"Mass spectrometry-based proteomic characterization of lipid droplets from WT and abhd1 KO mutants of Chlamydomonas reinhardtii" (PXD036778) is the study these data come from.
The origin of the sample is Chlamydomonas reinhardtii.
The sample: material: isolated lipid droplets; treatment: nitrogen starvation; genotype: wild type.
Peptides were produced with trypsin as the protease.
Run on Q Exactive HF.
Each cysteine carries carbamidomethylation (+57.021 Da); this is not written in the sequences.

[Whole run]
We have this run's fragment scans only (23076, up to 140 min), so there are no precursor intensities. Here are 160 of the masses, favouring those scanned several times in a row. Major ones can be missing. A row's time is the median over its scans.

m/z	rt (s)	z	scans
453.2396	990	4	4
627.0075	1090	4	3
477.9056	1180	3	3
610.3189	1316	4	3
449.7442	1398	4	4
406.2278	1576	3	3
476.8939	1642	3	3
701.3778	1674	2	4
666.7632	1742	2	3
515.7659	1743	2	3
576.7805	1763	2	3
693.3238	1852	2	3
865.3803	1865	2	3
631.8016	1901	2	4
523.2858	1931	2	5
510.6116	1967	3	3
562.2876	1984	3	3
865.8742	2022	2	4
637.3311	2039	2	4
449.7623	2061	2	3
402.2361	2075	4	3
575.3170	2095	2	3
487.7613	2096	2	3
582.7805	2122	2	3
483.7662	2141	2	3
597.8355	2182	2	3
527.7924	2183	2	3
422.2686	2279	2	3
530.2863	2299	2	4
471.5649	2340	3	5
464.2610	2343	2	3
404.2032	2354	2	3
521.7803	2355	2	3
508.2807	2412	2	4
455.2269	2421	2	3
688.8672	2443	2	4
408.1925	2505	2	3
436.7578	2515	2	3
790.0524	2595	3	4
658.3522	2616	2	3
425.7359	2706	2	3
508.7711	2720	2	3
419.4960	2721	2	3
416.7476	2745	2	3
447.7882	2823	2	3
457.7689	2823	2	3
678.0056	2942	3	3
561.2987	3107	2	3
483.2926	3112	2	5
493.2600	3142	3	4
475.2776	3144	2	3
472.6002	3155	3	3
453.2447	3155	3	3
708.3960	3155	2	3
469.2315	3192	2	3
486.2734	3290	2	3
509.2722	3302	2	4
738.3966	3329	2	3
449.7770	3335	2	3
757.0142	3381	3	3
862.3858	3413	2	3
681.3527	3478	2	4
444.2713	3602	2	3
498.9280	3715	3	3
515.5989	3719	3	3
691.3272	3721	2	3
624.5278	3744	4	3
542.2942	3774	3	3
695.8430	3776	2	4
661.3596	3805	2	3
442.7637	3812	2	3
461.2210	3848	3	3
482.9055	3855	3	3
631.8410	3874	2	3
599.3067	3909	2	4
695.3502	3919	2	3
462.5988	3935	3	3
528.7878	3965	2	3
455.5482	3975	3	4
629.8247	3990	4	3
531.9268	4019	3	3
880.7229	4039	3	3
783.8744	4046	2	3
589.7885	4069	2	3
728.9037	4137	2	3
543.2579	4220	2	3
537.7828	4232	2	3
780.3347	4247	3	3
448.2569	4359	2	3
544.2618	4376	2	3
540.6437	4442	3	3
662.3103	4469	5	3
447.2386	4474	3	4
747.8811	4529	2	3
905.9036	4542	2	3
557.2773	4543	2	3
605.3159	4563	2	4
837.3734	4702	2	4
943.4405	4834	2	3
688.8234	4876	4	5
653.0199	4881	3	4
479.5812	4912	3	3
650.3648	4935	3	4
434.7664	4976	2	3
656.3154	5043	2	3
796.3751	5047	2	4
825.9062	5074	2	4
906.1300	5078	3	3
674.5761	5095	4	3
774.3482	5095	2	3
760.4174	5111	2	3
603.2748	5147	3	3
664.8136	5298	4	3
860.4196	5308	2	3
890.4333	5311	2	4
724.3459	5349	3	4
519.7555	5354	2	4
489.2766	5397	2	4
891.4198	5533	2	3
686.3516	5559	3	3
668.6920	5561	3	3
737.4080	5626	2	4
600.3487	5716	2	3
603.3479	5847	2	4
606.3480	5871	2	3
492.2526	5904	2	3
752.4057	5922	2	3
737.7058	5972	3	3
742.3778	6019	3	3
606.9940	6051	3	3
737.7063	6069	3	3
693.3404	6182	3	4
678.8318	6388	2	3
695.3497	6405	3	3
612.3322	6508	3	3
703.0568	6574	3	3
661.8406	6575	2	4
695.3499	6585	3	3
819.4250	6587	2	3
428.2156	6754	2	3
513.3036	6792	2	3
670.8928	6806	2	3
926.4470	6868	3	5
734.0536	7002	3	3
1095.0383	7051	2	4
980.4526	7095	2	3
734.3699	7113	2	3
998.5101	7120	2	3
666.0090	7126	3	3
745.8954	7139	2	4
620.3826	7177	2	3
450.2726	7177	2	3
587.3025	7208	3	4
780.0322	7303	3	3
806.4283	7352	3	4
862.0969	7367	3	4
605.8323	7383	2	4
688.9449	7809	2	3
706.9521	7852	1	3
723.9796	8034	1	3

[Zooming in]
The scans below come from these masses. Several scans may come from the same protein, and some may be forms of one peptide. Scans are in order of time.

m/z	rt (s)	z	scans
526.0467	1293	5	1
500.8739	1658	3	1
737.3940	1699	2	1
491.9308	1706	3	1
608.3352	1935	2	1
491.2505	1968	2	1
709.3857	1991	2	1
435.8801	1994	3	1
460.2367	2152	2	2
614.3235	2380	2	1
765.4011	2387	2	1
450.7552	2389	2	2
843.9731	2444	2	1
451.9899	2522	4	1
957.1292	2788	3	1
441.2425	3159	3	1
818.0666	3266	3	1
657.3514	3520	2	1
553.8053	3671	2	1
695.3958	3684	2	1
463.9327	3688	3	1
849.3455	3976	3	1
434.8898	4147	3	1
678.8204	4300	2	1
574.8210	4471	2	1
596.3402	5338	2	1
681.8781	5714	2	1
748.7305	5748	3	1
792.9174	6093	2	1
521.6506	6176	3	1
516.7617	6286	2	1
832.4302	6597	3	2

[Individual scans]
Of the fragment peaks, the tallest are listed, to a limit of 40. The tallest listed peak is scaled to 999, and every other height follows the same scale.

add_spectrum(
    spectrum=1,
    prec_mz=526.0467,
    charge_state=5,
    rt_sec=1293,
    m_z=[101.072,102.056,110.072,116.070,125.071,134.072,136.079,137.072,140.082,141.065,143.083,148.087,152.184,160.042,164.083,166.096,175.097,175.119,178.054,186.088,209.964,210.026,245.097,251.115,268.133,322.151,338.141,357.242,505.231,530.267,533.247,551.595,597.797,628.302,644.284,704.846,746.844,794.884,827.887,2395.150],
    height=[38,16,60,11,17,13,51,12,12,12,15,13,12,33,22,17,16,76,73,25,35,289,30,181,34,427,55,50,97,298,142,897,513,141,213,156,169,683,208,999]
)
First choice: (ac)-AHAPNQQGQPM(ox)VDHKREPCPDR
ID confidence: 90%
Lower-ranked matches: none
Marked peaks:
mz,ion
551.595,y13(3+)
597.797,y9(2+)
322.151,b3
644.284,y5
251.115,b2
704.846,y11(2+)
533.247,b5
175.119,y1
110.072,imm. H
101.072,imm. Q
245.097,int(PM(ox))
186.088,int(QG)
102.056,imm. E

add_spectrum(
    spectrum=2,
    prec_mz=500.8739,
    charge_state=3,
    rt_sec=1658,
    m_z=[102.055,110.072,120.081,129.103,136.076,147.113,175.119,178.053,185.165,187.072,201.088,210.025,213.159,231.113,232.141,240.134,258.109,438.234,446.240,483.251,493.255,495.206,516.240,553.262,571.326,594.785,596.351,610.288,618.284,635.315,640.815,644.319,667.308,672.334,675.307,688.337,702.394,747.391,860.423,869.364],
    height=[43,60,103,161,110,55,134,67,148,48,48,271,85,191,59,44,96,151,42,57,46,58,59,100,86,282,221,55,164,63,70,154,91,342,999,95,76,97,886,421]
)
First choice: EFAM(ox)HSDGGDGSFK
ID confidence: 90%
Lower-ranked matches: none
Marked peaks:
mz,ion
869.364,y9
129.103,y1-H2O
438.234,y4
120.081,imm. F
553.262,y5
667.308,y7
110.072,imm. H
610.288,y6
147.113,y1
102.055,a1

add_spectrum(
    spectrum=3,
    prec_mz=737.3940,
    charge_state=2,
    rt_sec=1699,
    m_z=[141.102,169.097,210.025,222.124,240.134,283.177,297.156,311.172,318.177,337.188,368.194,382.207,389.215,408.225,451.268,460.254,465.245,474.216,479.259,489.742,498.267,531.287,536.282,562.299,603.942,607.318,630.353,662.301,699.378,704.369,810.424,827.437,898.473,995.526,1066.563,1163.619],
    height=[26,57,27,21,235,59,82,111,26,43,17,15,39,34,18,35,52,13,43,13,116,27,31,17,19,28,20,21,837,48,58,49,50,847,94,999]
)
First choice: APAAPAPAQPAAAAGGGK
ID confidence: 99%
Lower-ranked matches: none
Marked peaks:
mz,ion
1163.619,y14
995.526,y12
699.378,y9
240.134,b3
498.267,y12(2+)
311.172,b4
1066.563,y13
297.156,int(PAQ)
283.177,a4
169.097,b2
465.245,int(PAPAQ)
898.473,y11
827.437,y10
337.188,int(PAAP)
479.259,b6
389.215,y5
460.254,y6
408.225,b5
536.282,int(PAQPAA)
531.287,y7
141.102,a2
318.177,y4
222.124,b3-H2O
451.268,a6
562.299,int(PAPAQP)
368.194,int(APAQ)
382.207,int(PAAAA)

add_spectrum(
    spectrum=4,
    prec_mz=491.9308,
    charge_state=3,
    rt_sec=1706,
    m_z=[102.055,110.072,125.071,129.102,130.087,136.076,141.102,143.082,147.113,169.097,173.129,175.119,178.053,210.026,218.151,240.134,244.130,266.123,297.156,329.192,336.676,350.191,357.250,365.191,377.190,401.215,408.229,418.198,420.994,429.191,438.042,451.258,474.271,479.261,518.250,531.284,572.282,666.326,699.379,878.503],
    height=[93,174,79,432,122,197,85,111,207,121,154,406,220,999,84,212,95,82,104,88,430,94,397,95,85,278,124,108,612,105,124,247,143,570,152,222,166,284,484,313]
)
The same neutral mass as scan 3, in a different charge state and at about the same time. Shared peaks include that scan's b2, b3, b6, y7 and y9.
First choice: APAAPAPAQPAAAAGGGK
ID confidence: 90%
Lower-ranked matches: none
Marked peaks:
mz,ion
479.261,b6
699.379,y9
129.102,y1-H2O
531.284,y7
240.134,b3
147.113,y1
130.087,y1-NH3
169.097,b2
297.156,int(PAQ)
244.130,y3-NH3
350.191,y9(2+)
141.102,a2

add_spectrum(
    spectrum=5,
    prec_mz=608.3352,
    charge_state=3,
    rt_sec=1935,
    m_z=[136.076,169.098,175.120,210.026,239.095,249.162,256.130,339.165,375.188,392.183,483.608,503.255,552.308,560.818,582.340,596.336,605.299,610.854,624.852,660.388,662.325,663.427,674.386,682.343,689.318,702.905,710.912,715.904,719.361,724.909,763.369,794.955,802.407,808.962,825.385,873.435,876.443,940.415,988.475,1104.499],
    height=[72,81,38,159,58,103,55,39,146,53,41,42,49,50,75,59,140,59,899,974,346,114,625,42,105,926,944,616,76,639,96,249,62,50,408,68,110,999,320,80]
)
First choice: GLRQRPAAAAAGAGVTPAST
ID confidence: 90%
Lower-ranked matches: none
Marked peaks:
mz,ion
624.852,b14(2+)
724.909,b16(2+)
674.386,b15(2+)
715.904,b16-H2O(2+)
375.188,y4
596.336,b13(2+)
256.130,int(PAS)
808.962,b18(2+)
560.818,b12(2+)
552.308,b12-NH3(2+)

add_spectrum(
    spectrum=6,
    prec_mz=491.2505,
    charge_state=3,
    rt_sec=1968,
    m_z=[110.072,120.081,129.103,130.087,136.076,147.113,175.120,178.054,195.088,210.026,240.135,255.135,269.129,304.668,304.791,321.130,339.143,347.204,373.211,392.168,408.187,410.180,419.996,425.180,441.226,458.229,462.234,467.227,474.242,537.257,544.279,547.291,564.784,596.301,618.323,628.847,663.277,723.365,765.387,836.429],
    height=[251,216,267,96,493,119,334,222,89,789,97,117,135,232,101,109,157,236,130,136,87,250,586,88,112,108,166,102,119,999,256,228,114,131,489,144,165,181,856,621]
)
First choice: AGRDHVAFGVDATR
ID confidence: 99%
Lower-ranked matches: none
Marked peaks:
mz,ion
537.257,b5
765.387,y7
836.429,y8
618.323,y6
175.120,y1
544.279,y5-NH3
110.072,imm. H
347.204,y3
120.081,imm. F
462.234,y4
269.129,b5(2+)

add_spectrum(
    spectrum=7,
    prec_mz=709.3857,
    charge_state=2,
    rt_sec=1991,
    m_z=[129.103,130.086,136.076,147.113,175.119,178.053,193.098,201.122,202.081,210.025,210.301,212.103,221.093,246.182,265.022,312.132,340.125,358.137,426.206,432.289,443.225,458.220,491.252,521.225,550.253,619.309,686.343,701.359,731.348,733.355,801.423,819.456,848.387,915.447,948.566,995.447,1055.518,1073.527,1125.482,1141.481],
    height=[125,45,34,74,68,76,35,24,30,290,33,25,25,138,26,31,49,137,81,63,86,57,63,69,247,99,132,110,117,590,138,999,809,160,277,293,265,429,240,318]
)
First choice: GGAGDIKSSAAASVVK
ID confidence: 99%
Lower-ranked matches: none
Marked peaks:
mz,ion
819.456,y9
1073.527,b13
1055.518,b13-H2O
915.447,b11
246.182,y2
358.137,b5
686.343,b8
129.103,y1-H2O
147.113,y1
432.289,y4
340.125,b5-H2O
130.086,y1-NH3

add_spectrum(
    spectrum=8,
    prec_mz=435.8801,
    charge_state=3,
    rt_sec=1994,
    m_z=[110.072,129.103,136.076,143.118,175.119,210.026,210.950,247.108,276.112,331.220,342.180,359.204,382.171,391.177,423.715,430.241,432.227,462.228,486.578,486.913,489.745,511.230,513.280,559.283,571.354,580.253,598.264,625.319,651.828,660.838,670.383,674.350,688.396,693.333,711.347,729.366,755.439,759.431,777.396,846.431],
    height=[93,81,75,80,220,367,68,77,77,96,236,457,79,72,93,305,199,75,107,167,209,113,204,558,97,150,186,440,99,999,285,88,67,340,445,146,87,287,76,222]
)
First choice: EYVHSIM(ox)APSR
ID confidence: 99%
Lower-ranked matches: none
Marked peaks:
mz,ion
359.204,y3
711.347,b6-H2O
430.241,y4
342.180,y3-NH3
175.119,y1
513.280,y5-CH4SO
598.264,b5-H2O
729.366,b6
511.230,b4-H2O
110.072,imm. H
777.396,y7
136.076,imm. Y

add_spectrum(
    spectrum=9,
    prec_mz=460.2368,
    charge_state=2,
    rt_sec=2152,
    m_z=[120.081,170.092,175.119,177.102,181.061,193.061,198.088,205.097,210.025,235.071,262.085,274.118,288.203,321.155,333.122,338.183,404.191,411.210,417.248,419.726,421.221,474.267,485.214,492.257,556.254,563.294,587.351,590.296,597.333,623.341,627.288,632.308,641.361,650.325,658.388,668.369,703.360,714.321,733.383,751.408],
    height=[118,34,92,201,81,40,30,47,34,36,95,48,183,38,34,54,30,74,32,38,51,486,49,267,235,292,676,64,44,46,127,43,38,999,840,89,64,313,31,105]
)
First choice: NM(ox)ALGELR
ID confidence: 99%
Lower-ranked matches: none
Marked peaks:
mz,ion
658.388,y6
587.351,y5
474.267,y4
288.203,y2
262.085,b2
175.119,y1
485.214,b5-H2O
641.361,y6-NH3
333.122,b3
417.248,y3
198.088,b2-CH4SO

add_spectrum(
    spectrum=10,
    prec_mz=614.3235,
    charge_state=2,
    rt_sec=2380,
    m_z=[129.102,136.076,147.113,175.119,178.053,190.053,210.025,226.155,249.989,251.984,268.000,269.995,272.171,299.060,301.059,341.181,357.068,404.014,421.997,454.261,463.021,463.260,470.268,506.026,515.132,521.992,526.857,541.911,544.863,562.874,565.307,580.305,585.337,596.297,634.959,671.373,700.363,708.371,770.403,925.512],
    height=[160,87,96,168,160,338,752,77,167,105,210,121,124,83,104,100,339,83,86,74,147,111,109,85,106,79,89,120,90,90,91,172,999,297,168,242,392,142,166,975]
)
First choice: (ac)-M(ox)LPKDPAAQAK
ID confidence: 99%
Lower-ranked matches: none
Marked peaks:
mz,ion
585.337,y6
925.512,y9
700.363,y7
190.053,b1
129.102,y1-H2O
463.260,y9(2+)
341.181,int(PKD)
147.113,y1

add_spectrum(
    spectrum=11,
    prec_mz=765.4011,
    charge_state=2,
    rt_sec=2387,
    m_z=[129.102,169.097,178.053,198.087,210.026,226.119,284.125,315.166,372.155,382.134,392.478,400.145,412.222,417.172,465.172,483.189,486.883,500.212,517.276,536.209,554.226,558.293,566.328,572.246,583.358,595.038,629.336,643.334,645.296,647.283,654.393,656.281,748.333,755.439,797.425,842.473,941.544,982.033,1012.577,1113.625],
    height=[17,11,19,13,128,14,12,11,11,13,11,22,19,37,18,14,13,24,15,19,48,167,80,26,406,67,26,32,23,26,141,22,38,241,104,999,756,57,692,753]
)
First choice: SSGNATAVSTAPPITR
ID confidence: 90%
Lower-ranked matches: none
Marked peaks:
mz,ion
842.473,y8
941.544,y9
1113.625,y11
1012.577,y10
583.358,y5
755.439,y7
654.393,y6
566.328,y5-NH3
417.172,b5
500.212,b6-H2O
400.145,b5-NH3
169.097,int(AP)

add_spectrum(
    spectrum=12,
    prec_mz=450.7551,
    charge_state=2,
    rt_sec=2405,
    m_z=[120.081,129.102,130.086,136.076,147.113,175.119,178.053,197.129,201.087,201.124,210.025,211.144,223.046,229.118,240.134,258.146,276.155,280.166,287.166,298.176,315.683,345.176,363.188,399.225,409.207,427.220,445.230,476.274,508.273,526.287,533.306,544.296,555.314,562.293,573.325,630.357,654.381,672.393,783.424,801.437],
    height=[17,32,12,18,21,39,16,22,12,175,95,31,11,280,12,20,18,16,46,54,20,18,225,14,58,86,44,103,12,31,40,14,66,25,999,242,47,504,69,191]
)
First choice: VEVPLSEK
ID confidence: 99%
Lower-ranked matches: none
Marked peaks:
mz,ion
573.325,y5
672.393,y6
229.118,b2
363.188,y3
801.437,y7
201.124,a2
476.274,y4
427.220,int(PLSE)
783.424,y7-H2O
555.314,y5-H2O
298.176,int(PLS)
654.381,y6-H2O
287.166,y5(2+)
129.102,y1-H2O
211.144,int(PL)
197.129,int(VP)
147.113,y1
258.146,y2-H2O
276.155,y2
345.176,y3-H2O
280.166,int(PLS-H2O)
130.086,y1-NH3

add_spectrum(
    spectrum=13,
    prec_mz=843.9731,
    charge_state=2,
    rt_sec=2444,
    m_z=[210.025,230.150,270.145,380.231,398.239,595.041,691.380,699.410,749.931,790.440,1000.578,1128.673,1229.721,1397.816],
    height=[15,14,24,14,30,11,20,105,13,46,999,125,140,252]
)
First choice: TSTPATKPIVQTSSLR
ID confidence: 90%
Lower-ranked matches: none
Marked peaks:
mz,ion
1000.578,y9
1397.816,y13
1229.721,y11
1128.673,y10
699.410,y13(2+)
790.440,y7
398.239,int(PATK)
270.145,int(TPA)
691.380,y6
230.150,int(TK)
749.931,y14(2+)

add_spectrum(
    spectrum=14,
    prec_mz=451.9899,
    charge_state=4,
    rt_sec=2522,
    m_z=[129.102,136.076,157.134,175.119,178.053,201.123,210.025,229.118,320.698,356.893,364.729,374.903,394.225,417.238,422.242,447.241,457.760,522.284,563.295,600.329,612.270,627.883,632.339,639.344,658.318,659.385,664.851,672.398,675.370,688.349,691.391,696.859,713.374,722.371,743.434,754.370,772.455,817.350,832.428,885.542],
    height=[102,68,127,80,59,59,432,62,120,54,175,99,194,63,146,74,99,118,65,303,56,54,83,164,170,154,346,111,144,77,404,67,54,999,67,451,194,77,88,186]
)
First choice: ALLDEARPTM(ox)PYQRK
ID confidence: 90%
Lower-ranked matches: none
Marked peaks:
mz,ion
722.371,y12-CH4SO(2+)
754.370,y12(2+)
691.391,y5
157.134,a2
129.102,y1-H2O
632.339,y10(2+)
688.349,y11-NH3(2+)
136.076,imm. Y
696.859,y11(2+)

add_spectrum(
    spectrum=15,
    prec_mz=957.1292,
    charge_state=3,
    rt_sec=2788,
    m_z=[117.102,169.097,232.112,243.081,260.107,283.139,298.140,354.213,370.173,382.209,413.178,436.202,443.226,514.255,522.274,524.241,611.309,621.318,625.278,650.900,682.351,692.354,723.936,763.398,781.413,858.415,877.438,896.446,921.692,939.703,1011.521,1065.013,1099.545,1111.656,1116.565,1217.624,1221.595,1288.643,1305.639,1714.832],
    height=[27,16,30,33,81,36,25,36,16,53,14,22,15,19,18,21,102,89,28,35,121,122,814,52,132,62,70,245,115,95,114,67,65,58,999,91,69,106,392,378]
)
First choice: VCPAGGVTGAAVDGPGGGTATPAANAAGKDSKS
ID confidence: 90%
Lower-ranked matches: none
Marked peaks:
mz,ion
1116.565,y12
1305.639,y31(2+)
1714.832,y20
692.354,y7
1288.643,y14
1217.624,y13
621.318,y6
260.107,b2
877.438,y9
1221.595,y29(2+)
1099.545,y12-NH3
382.209,int(PAGGV)
763.398,y8
283.139,int(PAGG)
232.112,a2
436.202,y4
169.097,int(PA)
370.173,int(PGGGT)

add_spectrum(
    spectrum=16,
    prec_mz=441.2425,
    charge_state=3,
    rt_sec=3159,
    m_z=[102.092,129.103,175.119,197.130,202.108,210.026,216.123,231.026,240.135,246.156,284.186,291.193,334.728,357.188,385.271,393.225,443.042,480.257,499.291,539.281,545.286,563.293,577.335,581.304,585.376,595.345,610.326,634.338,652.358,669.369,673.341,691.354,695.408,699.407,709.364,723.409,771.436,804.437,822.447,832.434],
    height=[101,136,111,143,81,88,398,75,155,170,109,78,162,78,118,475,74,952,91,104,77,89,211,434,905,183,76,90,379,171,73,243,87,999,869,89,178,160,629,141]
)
First choice: ELEKIGATSFAR
ID confidence: 99%
Lower-ranked matches: none
Marked peaks:
mz,ion
480.257,y4
709.364,y7
822.447,y8
393.225,y3
581.304,y5
691.354,y7-H2O
595.345,b5-H2O
246.156,y2
804.437,y8-H2O
175.119,y1
634.338,y6-H2O
563.293,y5-H2O
723.409,b7-H2O

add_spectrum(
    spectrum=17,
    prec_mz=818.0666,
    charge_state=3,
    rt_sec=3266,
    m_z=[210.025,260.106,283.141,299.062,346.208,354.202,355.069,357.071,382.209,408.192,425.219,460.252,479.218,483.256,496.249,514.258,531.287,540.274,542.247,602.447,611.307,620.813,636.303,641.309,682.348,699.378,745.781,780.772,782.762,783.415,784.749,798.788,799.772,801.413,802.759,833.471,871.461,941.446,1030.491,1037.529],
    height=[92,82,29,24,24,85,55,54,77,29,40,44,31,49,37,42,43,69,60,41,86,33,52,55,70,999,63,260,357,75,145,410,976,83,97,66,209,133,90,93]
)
Compared with scan 15, the neutral mass is about 417.19 Da lighter. Recurring here: scan 15's b2. Moved by the same mass: scan 15's y8 to 346.208 (y4 here), y9 to 460.252 (y5 here), y12 to 699.378 (y8 here), y14 to 871.461 (y10 here).
First choice: VCPAGGVTGAAVDGPGGGTATPAANAAGK
ID confidence: 90%
Lower-ranked matches: none
Marked peaks:
mz,ion
699.378,y8
871.461,y10
941.446,b11
260.106,b2
382.209,int(PAGGV)
682.348,y8-NH3
542.247,b6
641.309,b7
483.256,int(PAGGVT)
460.252,y5
531.287,y6
514.258,y6-NH3
496.249,int(PAANAA)
620.813,y15(2+)
283.141,int(PAGG)
346.208,y4

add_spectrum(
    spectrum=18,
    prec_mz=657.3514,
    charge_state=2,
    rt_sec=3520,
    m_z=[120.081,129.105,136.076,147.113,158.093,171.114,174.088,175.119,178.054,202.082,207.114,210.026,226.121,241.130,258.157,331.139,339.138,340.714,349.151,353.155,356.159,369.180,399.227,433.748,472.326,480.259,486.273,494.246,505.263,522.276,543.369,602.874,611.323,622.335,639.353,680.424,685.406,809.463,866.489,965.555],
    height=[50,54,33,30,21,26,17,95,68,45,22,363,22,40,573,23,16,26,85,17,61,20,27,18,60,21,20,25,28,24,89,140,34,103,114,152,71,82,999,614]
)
First choice: NSFVGEHAAILR
ID confidence: 99%
Lower-ranked matches: none
Marked peaks:
mz,ion
866.489,y8
965.555,y9
680.424,y6
175.119,y1
543.369,y5
349.151,b3
809.463,y7
472.326,y4
120.081,imm. F
202.082,b2
340.714,y6(2+)
331.139,b3-H2O
158.093,y1-NH3
433.748,y8(2+)
174.088,a2

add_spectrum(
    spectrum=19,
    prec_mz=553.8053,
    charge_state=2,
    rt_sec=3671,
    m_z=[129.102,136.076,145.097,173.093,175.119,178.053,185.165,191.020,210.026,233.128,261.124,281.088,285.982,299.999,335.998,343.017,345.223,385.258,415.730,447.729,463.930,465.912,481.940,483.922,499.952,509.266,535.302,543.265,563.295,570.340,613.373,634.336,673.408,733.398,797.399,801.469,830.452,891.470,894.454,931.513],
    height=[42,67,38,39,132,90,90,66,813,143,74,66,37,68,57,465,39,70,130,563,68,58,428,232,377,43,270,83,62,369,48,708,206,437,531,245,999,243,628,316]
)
First choice: LVPYAQLM(ox)R
ID confidence: 95%
Lower-ranked matches: none
Marked peaks:
mz,ion
830.452,y7-CH4SO
634.336,y5
894.454,y7
447.729,y7(2+)
797.399,y6
733.398,y6-CH4SO
570.340,y5-CH4SO
175.119,y1
415.730,y7-CH4SO(2+)
185.165,a2
136.076,imm. Y
563.295,y4

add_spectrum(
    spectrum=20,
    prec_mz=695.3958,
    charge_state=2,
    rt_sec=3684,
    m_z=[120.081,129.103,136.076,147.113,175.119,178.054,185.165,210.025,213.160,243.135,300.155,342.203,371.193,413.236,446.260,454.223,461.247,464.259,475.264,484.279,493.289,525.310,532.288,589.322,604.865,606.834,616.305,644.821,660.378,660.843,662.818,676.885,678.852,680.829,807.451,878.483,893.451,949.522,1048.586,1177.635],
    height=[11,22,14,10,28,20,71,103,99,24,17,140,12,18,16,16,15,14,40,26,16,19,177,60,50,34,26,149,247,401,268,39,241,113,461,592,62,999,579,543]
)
First choice: VLEVAAFKATANR
ID confidence: 99%
Lower-ranked matches: none
Marked peaks:
mz,ion
949.522,y9
878.483,y8
1048.586,y10
1177.635,y11
807.451,y7
660.378,y6
532.288,y5
342.203,b3
213.160,b2
185.165,a2
589.322,y11(2+)
475.264,y9(2+)
175.119,y1
243.135,int(LE)
300.155,int(EVA)
461.247,y4
371.193,int(EVAA)
120.081,imm. F

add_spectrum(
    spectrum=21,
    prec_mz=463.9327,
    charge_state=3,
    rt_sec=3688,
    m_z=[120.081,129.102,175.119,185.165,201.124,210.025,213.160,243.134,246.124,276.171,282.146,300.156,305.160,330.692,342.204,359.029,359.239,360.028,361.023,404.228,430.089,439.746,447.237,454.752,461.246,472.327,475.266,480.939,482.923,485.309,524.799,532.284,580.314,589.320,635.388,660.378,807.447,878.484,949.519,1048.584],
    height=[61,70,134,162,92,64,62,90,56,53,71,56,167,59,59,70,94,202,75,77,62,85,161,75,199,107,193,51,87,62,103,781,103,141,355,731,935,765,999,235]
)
Same neutral mass as scan 20, at another charge and at about the same time. Recurring here: scan 20's y5, y6, y7, y8, y9, y9(2+), y10 and y11(2+).
First choice: VLEVAAFKATANR
ID confidence: 99%
Lower-ranked matches: none
Marked peaks:
mz,ion
949.519,y9
807.447,y7
532.284,y5
878.484,y8
660.378,y6
1048.584,y10
461.246,y4
475.266,y9(2+)
185.165,a2
589.320,y11(2+)
175.119,y1
524.799,y10(2+)
580.314,y11-H2O(2+)
243.134,int(LE)
439.746,y8(2+)
404.228,y7(2+)
282.146,int(EVA-H2O)
213.160,b2
120.081,imm. F
330.692,y6(2+)
342.204,b3
300.156,int(EVA)
276.171,int(FK)

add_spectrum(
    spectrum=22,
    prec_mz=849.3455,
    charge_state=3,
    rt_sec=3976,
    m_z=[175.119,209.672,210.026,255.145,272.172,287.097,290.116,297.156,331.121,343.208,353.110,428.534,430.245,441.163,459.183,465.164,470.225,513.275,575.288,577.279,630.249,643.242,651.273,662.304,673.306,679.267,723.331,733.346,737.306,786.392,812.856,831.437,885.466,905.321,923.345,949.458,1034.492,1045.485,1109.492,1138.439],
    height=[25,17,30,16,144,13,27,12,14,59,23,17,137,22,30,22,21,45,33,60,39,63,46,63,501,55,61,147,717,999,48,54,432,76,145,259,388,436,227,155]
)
First choice: AGGSGEGYEDVDGNECVICM(ox)SAPR
ID confidence: 90%
Lower-ranked matches: none
Marked peaks:
mz,ion
786.392,y7-CH4SO
737.306,y6
673.306,y6-CH4SO
885.466,y8-CH4SO
949.458,y8
1109.492,y9
923.345,b10
272.172,y2
430.245,y4
905.321,b10-H2O
577.279,y5
343.208,y3
679.267,b8
651.273,a8
513.275,y5-CH4SO
459.183,b6
175.119,y1
465.164,int(GYED)
255.145,y2-NH3
287.097,int(DGN)

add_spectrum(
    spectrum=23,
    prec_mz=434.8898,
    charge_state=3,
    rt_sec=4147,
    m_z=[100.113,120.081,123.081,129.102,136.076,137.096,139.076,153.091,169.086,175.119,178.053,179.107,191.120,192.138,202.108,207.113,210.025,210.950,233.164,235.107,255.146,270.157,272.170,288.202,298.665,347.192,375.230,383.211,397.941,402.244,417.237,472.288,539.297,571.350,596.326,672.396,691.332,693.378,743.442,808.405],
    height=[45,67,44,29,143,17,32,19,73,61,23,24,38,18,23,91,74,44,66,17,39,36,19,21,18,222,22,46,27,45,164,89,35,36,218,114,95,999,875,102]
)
First choice: YAFIDPGHNLR
ID confidence: 99%
Lower-ranked matches: none
Marked peaks:
mz,ion
693.378,y6
347.192,y6(2+)
596.326,y5
136.076,imm. Y
808.405,y7
207.113,a2
120.081,imm. F
175.119,y1
402.244,y3
270.157,y4(2+)
539.297,y4
288.202,y2
298.665,y5(2+)
235.107,b2

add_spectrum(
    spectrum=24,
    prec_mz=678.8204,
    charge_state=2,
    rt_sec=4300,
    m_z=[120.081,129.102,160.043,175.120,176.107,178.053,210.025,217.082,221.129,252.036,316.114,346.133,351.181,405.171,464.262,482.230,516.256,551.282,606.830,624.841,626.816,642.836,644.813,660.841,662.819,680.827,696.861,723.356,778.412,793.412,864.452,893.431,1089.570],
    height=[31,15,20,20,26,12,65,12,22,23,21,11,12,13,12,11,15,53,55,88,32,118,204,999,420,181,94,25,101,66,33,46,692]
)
First choice: FTDEALEFQEK
ID confidence: 90%
Lower-ranked matches: none
Marked peaks:
mz,ion
793.412,y6
551.282,y4
864.452,y7
120.081,imm. F
221.129,a2
129.102,y1-H2O
346.133,b3-H2O

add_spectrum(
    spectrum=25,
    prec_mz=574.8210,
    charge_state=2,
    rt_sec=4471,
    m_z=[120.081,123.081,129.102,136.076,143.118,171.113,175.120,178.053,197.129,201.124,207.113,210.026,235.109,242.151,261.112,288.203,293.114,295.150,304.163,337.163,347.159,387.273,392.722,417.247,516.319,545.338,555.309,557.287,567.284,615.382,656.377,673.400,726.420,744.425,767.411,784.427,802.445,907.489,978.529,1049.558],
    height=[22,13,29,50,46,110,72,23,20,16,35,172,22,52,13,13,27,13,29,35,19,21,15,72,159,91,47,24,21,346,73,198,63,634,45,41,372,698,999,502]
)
First choice: VAAYEVEVLR
ID confidence: 99%
Lower-ranked matches: none
Marked peaks:
mz,ion
978.529,y8
907.489,y7
744.425,y6
1049.558,y9
615.382,y5
516.319,y4
171.113,b2
175.120,y1
726.420,y6-H2O
242.151,b3
136.076,imm. Y
143.118,a2
207.113,int(AY-CO)
293.114,int(YE)
235.109,int(AY)
387.273,y3
288.203,y2

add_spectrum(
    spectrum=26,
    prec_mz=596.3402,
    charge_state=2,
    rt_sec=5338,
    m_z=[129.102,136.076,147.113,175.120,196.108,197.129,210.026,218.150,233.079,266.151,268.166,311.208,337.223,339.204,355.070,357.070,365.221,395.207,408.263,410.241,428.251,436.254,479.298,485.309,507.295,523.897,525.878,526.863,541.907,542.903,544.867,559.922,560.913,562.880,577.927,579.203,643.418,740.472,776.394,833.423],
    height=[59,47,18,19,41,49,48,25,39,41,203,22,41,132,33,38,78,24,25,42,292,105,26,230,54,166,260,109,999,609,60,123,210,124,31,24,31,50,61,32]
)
First choice: YGGTGLGLNLVK
ID confidence: 90%
Lower-ranked matches: none
Marked peaks:
mz,ion
129.102,y1-H2O
136.076,imm. Y
833.423,b9
643.418,y6
147.113,y1

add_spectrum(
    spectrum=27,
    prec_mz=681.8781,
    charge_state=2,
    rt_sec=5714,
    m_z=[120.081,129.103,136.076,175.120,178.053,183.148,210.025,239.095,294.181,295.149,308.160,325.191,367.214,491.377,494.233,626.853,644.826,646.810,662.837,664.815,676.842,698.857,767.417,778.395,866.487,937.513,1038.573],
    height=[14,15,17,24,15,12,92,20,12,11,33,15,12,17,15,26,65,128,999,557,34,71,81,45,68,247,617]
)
First choice: NPLTAVNEVLHR
ID confidence: 90%
Lower-ranked matches: none
Marked peaks:
mz,ion
1038.573,y9
937.513,y8
767.417,y6
866.487,y7
308.160,b3-NH3
175.120,y1
325.191,b3
295.149,y2-NH3

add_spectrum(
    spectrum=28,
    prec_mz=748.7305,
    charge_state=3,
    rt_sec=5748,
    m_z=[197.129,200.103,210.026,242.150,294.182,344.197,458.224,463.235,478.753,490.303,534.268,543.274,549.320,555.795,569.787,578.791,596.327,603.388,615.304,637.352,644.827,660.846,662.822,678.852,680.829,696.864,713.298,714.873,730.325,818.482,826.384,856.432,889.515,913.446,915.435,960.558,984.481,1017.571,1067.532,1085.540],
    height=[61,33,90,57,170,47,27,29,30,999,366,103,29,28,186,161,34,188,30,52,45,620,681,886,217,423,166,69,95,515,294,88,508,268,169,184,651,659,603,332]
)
First choice: AAVIGHSYGGATAAGAASQLPVFK
ID confidence: 99%
Lower-ranked matches: none
Marked peaks:
mz,ion
490.303,y4
1017.571,y10
984.481,b11
1067.532,b12-H2O
818.482,y7
889.515,y8
534.268,b12-H2O(2+)
1085.540,b12
913.446,b10
603.388,y5
569.787,b13-H2O(2+)
960.558,y9
294.182,y2
578.791,b13(2+)
543.274,b12(2+)
856.432,b9
714.873,y16-NH3(2+)
197.129,y3(2+)
242.150,b3
344.197,int(PVF)
200.103,int(AAG)
549.320,b6

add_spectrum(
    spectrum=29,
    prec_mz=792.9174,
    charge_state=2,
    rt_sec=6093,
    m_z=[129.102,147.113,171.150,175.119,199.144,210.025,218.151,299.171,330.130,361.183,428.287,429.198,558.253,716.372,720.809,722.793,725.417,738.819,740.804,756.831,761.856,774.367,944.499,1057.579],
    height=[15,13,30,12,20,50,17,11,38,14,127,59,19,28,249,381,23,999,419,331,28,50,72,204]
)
First choice: VVDDVIDLCQPLAK
ID confidence: 99%
Lower-ranked matches: none
Marked peaks:
mz,ion
1057.579,y9
428.287,y4
944.499,y8
429.198,b4
171.150,a2
716.372,y6
199.144,b2
218.151,y2
129.102,y1-H2O
147.113,y1

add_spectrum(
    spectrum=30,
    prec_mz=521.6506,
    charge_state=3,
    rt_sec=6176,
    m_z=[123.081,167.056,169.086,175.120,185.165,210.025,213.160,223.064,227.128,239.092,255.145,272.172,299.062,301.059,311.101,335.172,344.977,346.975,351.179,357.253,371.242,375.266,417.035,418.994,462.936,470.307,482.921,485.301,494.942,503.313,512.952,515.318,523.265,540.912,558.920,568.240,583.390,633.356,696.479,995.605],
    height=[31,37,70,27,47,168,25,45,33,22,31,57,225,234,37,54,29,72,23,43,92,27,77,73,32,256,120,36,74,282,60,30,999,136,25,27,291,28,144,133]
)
First choice: VLAAAAAGGGGALLVVPR
ID confidence: 90%
Lower-ranked matches: none
Marked peaks:
mz,ion
583.390,y5
470.307,y4
696.479,y6
995.605,y11
371.242,y3
272.172,y2
185.165,a2
255.145,y2-NH3
175.120,y1
213.160,b2

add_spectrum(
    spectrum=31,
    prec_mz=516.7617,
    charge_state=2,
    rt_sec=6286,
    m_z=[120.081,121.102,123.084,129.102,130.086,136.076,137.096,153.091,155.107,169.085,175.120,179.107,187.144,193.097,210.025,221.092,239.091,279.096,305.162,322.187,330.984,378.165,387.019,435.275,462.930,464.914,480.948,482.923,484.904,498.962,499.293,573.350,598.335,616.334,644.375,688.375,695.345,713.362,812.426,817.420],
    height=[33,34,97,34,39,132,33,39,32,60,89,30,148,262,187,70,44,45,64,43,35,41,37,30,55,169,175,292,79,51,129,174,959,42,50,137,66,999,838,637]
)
First choice: GYVDYLFR
ID confidence: 99%
Lower-ranked matches: none
Marked peaks:
mz,ion
713.362,y5
598.335,y4
812.426,y6
193.097,a2
136.076,imm. Y
175.120,y1
221.092,b2
695.345,y5-H2O
305.162,y2-NH3
279.096,int(DY)
322.187,y2
378.165,int(YVD)
120.081,imm. F
435.275,y3

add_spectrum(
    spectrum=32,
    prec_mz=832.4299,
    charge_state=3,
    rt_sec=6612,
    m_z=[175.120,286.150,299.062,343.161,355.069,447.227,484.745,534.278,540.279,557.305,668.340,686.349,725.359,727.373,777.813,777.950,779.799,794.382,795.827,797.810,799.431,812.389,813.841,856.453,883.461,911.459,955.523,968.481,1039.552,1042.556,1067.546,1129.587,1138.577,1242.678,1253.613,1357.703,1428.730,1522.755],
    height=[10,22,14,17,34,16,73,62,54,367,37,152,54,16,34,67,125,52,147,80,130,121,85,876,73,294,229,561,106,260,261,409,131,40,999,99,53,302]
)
First choice: (ac)-SRPTGPSSVGVADLSSVGIEPGVER
ID confidence: 99%
Lower-ranked matches: none
Marked peaks:
mz,ion
1253.613,b13
856.453,y8
968.481,b10
1129.587,y11
557.305,y5
1522.755,b16-H2O
911.459,b9
1067.546,b11
1042.556,y10
955.523,y9
686.349,y6
1138.577,b12
799.431,y7
812.389,b8
1039.552,a11
1357.703,y13
484.745,b10(2+)
883.461,a9
534.278,b11(2+)
725.359,b7
540.279,y5-NH3
1428.730,y14
794.382,b8-H2O
1242.678,y12
668.340,y6-H2O
286.150,b2
343.161,int(TGPS)
727.373,b15(2+)
447.227,b9-H2O(2+)
175.120,y1

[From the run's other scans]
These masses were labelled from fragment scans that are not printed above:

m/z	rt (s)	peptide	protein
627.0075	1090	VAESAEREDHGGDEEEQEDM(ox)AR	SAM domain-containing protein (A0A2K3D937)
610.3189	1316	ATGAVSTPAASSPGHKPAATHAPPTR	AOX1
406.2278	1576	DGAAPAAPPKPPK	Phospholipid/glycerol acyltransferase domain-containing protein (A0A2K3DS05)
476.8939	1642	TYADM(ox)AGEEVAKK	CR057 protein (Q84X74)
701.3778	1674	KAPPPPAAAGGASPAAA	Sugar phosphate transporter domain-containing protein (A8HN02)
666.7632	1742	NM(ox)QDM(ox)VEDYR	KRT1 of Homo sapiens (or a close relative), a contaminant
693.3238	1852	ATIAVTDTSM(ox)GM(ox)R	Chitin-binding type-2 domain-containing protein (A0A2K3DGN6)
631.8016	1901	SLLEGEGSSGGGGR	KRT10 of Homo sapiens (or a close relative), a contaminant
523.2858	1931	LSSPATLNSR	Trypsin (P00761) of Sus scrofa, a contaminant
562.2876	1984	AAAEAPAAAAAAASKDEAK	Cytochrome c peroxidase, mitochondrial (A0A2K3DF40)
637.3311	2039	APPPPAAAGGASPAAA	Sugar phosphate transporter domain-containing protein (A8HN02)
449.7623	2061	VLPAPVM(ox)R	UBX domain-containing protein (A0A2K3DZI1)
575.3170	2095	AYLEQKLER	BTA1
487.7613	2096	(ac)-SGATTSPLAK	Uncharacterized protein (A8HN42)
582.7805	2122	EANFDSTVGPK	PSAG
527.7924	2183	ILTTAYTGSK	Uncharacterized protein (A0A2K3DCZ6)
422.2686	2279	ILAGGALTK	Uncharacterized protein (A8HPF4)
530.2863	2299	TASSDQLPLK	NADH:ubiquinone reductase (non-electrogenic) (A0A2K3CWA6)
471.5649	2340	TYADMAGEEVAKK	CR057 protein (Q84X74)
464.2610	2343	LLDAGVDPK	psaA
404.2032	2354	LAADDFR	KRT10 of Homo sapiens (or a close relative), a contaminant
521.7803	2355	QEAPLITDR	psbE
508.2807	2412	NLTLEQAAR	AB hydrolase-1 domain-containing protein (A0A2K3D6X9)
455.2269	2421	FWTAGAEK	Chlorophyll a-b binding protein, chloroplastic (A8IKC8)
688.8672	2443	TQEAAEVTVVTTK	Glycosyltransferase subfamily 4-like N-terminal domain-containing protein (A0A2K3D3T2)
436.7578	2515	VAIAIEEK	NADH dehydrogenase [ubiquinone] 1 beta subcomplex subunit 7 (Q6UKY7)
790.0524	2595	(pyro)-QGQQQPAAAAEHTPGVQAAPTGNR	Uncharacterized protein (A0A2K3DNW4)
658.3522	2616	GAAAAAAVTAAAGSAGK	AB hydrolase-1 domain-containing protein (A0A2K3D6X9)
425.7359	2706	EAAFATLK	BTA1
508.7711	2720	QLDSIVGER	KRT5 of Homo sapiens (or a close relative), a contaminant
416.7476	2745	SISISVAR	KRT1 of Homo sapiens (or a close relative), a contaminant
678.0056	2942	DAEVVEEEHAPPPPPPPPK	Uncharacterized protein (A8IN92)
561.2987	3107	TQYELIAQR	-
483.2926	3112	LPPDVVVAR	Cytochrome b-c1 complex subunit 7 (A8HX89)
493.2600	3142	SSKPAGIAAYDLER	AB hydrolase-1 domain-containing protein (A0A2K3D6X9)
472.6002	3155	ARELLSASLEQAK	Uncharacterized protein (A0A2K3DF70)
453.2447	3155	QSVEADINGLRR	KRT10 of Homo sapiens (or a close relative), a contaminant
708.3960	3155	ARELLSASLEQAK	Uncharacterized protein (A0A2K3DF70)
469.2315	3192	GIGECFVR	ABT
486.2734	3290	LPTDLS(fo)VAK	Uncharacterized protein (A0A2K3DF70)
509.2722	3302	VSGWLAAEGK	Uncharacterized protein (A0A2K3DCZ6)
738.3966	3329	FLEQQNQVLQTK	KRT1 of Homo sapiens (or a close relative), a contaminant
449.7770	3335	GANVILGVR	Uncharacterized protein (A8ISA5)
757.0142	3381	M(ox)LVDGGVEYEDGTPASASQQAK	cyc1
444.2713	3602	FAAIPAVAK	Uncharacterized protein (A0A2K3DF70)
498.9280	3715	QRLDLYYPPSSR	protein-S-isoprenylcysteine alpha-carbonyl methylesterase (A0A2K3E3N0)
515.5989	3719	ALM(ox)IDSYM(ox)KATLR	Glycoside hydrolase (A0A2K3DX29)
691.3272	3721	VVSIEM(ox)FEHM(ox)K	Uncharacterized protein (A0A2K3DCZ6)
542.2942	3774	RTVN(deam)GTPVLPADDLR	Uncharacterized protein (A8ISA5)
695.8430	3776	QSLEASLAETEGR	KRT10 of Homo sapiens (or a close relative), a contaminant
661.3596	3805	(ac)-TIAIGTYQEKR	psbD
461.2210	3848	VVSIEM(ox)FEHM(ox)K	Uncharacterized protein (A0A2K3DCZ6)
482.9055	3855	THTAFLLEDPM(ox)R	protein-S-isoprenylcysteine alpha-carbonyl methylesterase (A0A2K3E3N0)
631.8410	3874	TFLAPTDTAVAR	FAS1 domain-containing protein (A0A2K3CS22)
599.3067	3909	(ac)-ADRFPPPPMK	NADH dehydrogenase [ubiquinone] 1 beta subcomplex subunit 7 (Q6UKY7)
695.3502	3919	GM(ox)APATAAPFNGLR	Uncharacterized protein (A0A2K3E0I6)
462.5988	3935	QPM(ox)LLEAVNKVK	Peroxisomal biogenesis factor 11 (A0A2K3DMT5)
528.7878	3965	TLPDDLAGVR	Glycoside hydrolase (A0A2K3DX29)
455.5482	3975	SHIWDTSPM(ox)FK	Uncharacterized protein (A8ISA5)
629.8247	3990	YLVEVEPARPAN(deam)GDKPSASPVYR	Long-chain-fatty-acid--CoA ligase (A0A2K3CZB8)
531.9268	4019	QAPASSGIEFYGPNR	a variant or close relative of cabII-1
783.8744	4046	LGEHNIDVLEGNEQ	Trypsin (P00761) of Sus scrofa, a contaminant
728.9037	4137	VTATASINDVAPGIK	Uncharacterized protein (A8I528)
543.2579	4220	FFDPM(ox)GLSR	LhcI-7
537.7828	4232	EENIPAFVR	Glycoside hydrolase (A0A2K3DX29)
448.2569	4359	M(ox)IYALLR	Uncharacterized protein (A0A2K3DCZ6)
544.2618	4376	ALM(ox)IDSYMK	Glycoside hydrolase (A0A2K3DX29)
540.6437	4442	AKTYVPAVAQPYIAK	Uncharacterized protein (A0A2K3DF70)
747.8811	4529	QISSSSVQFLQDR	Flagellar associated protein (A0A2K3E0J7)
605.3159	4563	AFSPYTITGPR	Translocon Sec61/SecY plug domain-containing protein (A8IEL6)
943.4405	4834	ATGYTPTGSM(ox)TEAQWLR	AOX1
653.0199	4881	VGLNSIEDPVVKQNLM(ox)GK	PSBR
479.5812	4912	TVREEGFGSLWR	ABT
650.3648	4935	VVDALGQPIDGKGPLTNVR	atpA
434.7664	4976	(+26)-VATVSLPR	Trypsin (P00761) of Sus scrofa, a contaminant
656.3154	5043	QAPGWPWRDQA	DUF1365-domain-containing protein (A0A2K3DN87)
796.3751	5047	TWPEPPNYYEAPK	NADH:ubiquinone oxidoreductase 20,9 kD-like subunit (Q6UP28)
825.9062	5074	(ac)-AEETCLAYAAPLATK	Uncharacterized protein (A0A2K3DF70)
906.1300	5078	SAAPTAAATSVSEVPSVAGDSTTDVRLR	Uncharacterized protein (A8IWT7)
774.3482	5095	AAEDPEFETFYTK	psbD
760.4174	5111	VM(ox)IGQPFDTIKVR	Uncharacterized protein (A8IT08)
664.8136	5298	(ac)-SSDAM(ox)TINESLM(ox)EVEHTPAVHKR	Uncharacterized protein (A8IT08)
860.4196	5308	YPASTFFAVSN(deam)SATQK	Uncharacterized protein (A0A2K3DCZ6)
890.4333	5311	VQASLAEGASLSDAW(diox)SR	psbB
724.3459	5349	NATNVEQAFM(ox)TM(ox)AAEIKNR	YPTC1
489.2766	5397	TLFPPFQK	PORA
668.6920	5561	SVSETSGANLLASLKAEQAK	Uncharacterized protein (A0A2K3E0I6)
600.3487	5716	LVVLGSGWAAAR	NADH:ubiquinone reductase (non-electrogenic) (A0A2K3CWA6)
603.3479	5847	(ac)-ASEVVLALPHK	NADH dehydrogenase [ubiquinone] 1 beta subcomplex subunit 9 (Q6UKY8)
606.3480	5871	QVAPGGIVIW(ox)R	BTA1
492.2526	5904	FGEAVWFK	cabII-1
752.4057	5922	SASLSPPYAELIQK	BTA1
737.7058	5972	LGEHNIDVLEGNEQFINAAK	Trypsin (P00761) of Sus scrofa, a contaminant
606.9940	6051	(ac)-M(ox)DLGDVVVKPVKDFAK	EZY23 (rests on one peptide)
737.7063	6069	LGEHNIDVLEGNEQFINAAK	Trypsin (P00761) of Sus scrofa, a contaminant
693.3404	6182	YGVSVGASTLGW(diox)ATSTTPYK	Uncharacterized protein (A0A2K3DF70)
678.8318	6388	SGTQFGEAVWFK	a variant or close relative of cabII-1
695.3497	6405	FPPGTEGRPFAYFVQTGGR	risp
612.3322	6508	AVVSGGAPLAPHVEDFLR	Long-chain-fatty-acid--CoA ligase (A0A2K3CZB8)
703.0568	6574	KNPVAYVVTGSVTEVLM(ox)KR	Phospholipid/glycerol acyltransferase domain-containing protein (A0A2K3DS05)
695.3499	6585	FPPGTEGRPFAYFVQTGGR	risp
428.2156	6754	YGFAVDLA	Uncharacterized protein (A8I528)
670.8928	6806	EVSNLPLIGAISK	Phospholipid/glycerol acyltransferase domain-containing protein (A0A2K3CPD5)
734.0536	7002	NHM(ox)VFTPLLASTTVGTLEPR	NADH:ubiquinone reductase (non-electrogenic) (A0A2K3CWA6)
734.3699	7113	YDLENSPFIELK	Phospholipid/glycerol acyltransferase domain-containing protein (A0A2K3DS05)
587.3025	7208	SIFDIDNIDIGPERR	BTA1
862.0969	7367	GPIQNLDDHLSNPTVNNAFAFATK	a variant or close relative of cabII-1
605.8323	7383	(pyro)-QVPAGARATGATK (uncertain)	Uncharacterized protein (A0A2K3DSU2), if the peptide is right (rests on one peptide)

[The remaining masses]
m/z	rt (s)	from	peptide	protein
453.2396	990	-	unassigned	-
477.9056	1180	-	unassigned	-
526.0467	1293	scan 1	(ac)-AHAPNQQGQPM(ox)VDHKREPCPDR	Uncharacterized protein (A8I032)
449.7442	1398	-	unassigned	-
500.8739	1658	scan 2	EFAM(ox)HSDGGDGSFK	Uncharacterized protein (A8I032)
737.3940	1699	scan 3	APAAPAPAQPAAAAGGGK	ACB domain-containing protein (A0A2K3E021)
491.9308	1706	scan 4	APAAPAPAQPAAAAGGGK	ACB domain-containing protein (A0A2K3E021)
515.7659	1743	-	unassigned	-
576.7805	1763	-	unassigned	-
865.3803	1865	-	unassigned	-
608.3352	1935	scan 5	GLRQRPAAAAAGAGVTPAST	Uncharacterized protein (A0A2K3E421)
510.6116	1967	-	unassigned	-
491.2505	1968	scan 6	AGRDHVAFGVDATR	Uncharacterized protein (A8IKI9)
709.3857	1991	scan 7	GGAGDIKSSAAASVVK	Uncharacterized protein (A8IKI9)
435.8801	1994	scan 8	EYVHSIM(ox)APSR	Uncharacterized protein (A8IKI9)
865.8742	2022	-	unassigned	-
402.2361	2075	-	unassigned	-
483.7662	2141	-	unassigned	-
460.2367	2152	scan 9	NM(ox)ALGELR	Uncharacterized protein (A8IKI9)
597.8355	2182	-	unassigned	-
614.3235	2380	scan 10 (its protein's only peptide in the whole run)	(ac)-M(ox)LPKDPAAQAK	EZY14 (rests on one peptide)
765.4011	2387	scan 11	SSGNATAVSTAPPITR	NADPH--hemoprotein reductase (A0A2K3E7B7)
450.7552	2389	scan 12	VEVPLSEK	Uncharacterized protein (A8IKI9)
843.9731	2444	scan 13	TSTPATKPIVQTSSLR	Uncharacterized protein (A8IKI9)
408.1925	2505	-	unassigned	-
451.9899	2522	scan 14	ALLDEARPTM(ox)PYQRK	Uncharacterized protein (A8IKI9)
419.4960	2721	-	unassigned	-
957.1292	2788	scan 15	VCPAGGVTGAAVDGPGGGTATPAANAAGKDSKS	1-alkyl-2-acetylglycerophosphocholine esterase (A0A2K3D2Z9)
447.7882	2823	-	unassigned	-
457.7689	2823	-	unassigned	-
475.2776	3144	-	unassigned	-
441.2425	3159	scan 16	ELEKIGATSFAR	Uncharacterized protein (A8IKI9)
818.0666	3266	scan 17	VCPAGGVTGAAVDGPGGGTATPAANAAGK	1-alkyl-2-acetylglycerophosphocholine esterase (A0A2K3D2Z9)
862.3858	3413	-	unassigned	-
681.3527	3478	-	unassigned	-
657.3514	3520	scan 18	NSFVGEHAAILR	1-alkyl-2-acetylglycerophosphocholine esterase (A0A2K3D2Z9)
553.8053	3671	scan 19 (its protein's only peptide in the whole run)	LVPYAQLM(ox)R	4-hydroxybenzoate polyprenyltransferase, mitochondrial (A0A2K3DQB8) (rests on one peptide)
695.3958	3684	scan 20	VLEVAAFKATANR	Uncharacterized protein (A8IKI9)
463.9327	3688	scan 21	VLEVAAFKATANR	Uncharacterized protein (A8IKI9)
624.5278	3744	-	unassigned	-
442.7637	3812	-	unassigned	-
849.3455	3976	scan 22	AGGSGEGYEDVDGNECVICM(ox)SAPR	RING-type E3 ubiquitin transferase (A8IE95)
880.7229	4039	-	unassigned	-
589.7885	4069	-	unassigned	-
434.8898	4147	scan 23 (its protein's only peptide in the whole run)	YAFIDPGHNLR	Signal peptidase complex subunit 3 (A8HP31) (rests on one peptide)
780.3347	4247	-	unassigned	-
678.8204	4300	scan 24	FTDEALEFQEK	3-ketoacyl-CoA synthase (A0A2K3CQF4)
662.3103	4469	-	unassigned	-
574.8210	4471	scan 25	VAAYEVEVLR	NADPH--hemoprotein reductase (A0A2K3E7B7)
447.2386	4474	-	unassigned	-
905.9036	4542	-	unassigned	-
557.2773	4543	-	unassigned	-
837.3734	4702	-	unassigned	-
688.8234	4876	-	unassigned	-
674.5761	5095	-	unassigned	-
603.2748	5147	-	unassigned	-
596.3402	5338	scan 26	YGGTGLGLNLVK	histidine kinase (A0A2K3E007)
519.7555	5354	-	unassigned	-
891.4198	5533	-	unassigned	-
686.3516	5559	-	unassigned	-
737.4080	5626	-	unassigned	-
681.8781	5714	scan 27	NPLTAVNEVLHR	Uncharacterized protein (A8IKI9)
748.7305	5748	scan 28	AAVIGHSYGGATAAGAASQLPVFK	1-alkyl-2-acetylglycerophosphocholine esterase (A0A2K3D2Z9)
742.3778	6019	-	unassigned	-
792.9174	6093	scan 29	VVDDVIDLCQPLAK	histidine kinase (A0A2K3E007)
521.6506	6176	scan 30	VLAAAAAGGGGALLVVPR	1-alkyl-2-acetylglycerophosphocholine esterase (A0A2K3D2Z9)
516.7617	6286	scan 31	GYVDYLFR	1-alkyl-2-acetylglycerophosphocholine esterase (A0A2K3D2Z9)
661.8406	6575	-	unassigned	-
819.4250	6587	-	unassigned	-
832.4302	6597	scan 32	(ac)-SRPTGPSSVGVADLSSVGIEPGVER	1-alkyl-2-acetylglycerophosphocholine esterase (A0A2K3D2Z9)
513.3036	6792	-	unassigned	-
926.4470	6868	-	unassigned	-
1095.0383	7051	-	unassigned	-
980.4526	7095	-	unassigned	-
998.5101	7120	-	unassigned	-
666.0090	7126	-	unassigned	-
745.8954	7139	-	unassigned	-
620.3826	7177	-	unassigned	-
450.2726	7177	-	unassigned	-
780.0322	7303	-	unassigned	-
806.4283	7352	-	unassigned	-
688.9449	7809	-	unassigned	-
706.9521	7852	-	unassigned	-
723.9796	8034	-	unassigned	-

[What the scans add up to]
- Scans 1 and 2: 2 peptides of Uncharacterized protein (CHLRE_10g452650v5, A8I032). These scans cover residues 2-23 and 237-250 of its 252 residues.
- Scans 6, 7, 8, 9, 12, 13, 14, 16, 20, 21 and 27: 10 peptides of Uncharacterized protein (CHLRE_12g509750v5, A8IKI9). These scans cover residues 49-56, 66-81, 119-131, 139-164, 205-216, 244-254, 314-344 and 404-411 of its 485 residues.
- Scans 11 and 25: 2 peptides of NADPH--hemoprotein reductase (CHLRE_01g039350v5, A0A2K3E7B7). These scans cover residues 27-42 and 233-242 of its 655 residues.
- Scans 15, 17, 18, 28, 30, 31 and 32: 7 peptides of 1-alkyl-2-acetylglycerophosphocholine esterase (CHLRE_12g505400v5, A0A2K3D2Z9). These scans cover residues 2-26, 57-64, 264-287, 342-359 and 451-495 of its 495 residues.
- Scans 26 and 29: 2 peptides of histidine kinase (CHLRE_02g074150v5, A0A2K3E007). These scans cover residues 410-423 and 511-522 of its 1501 residues.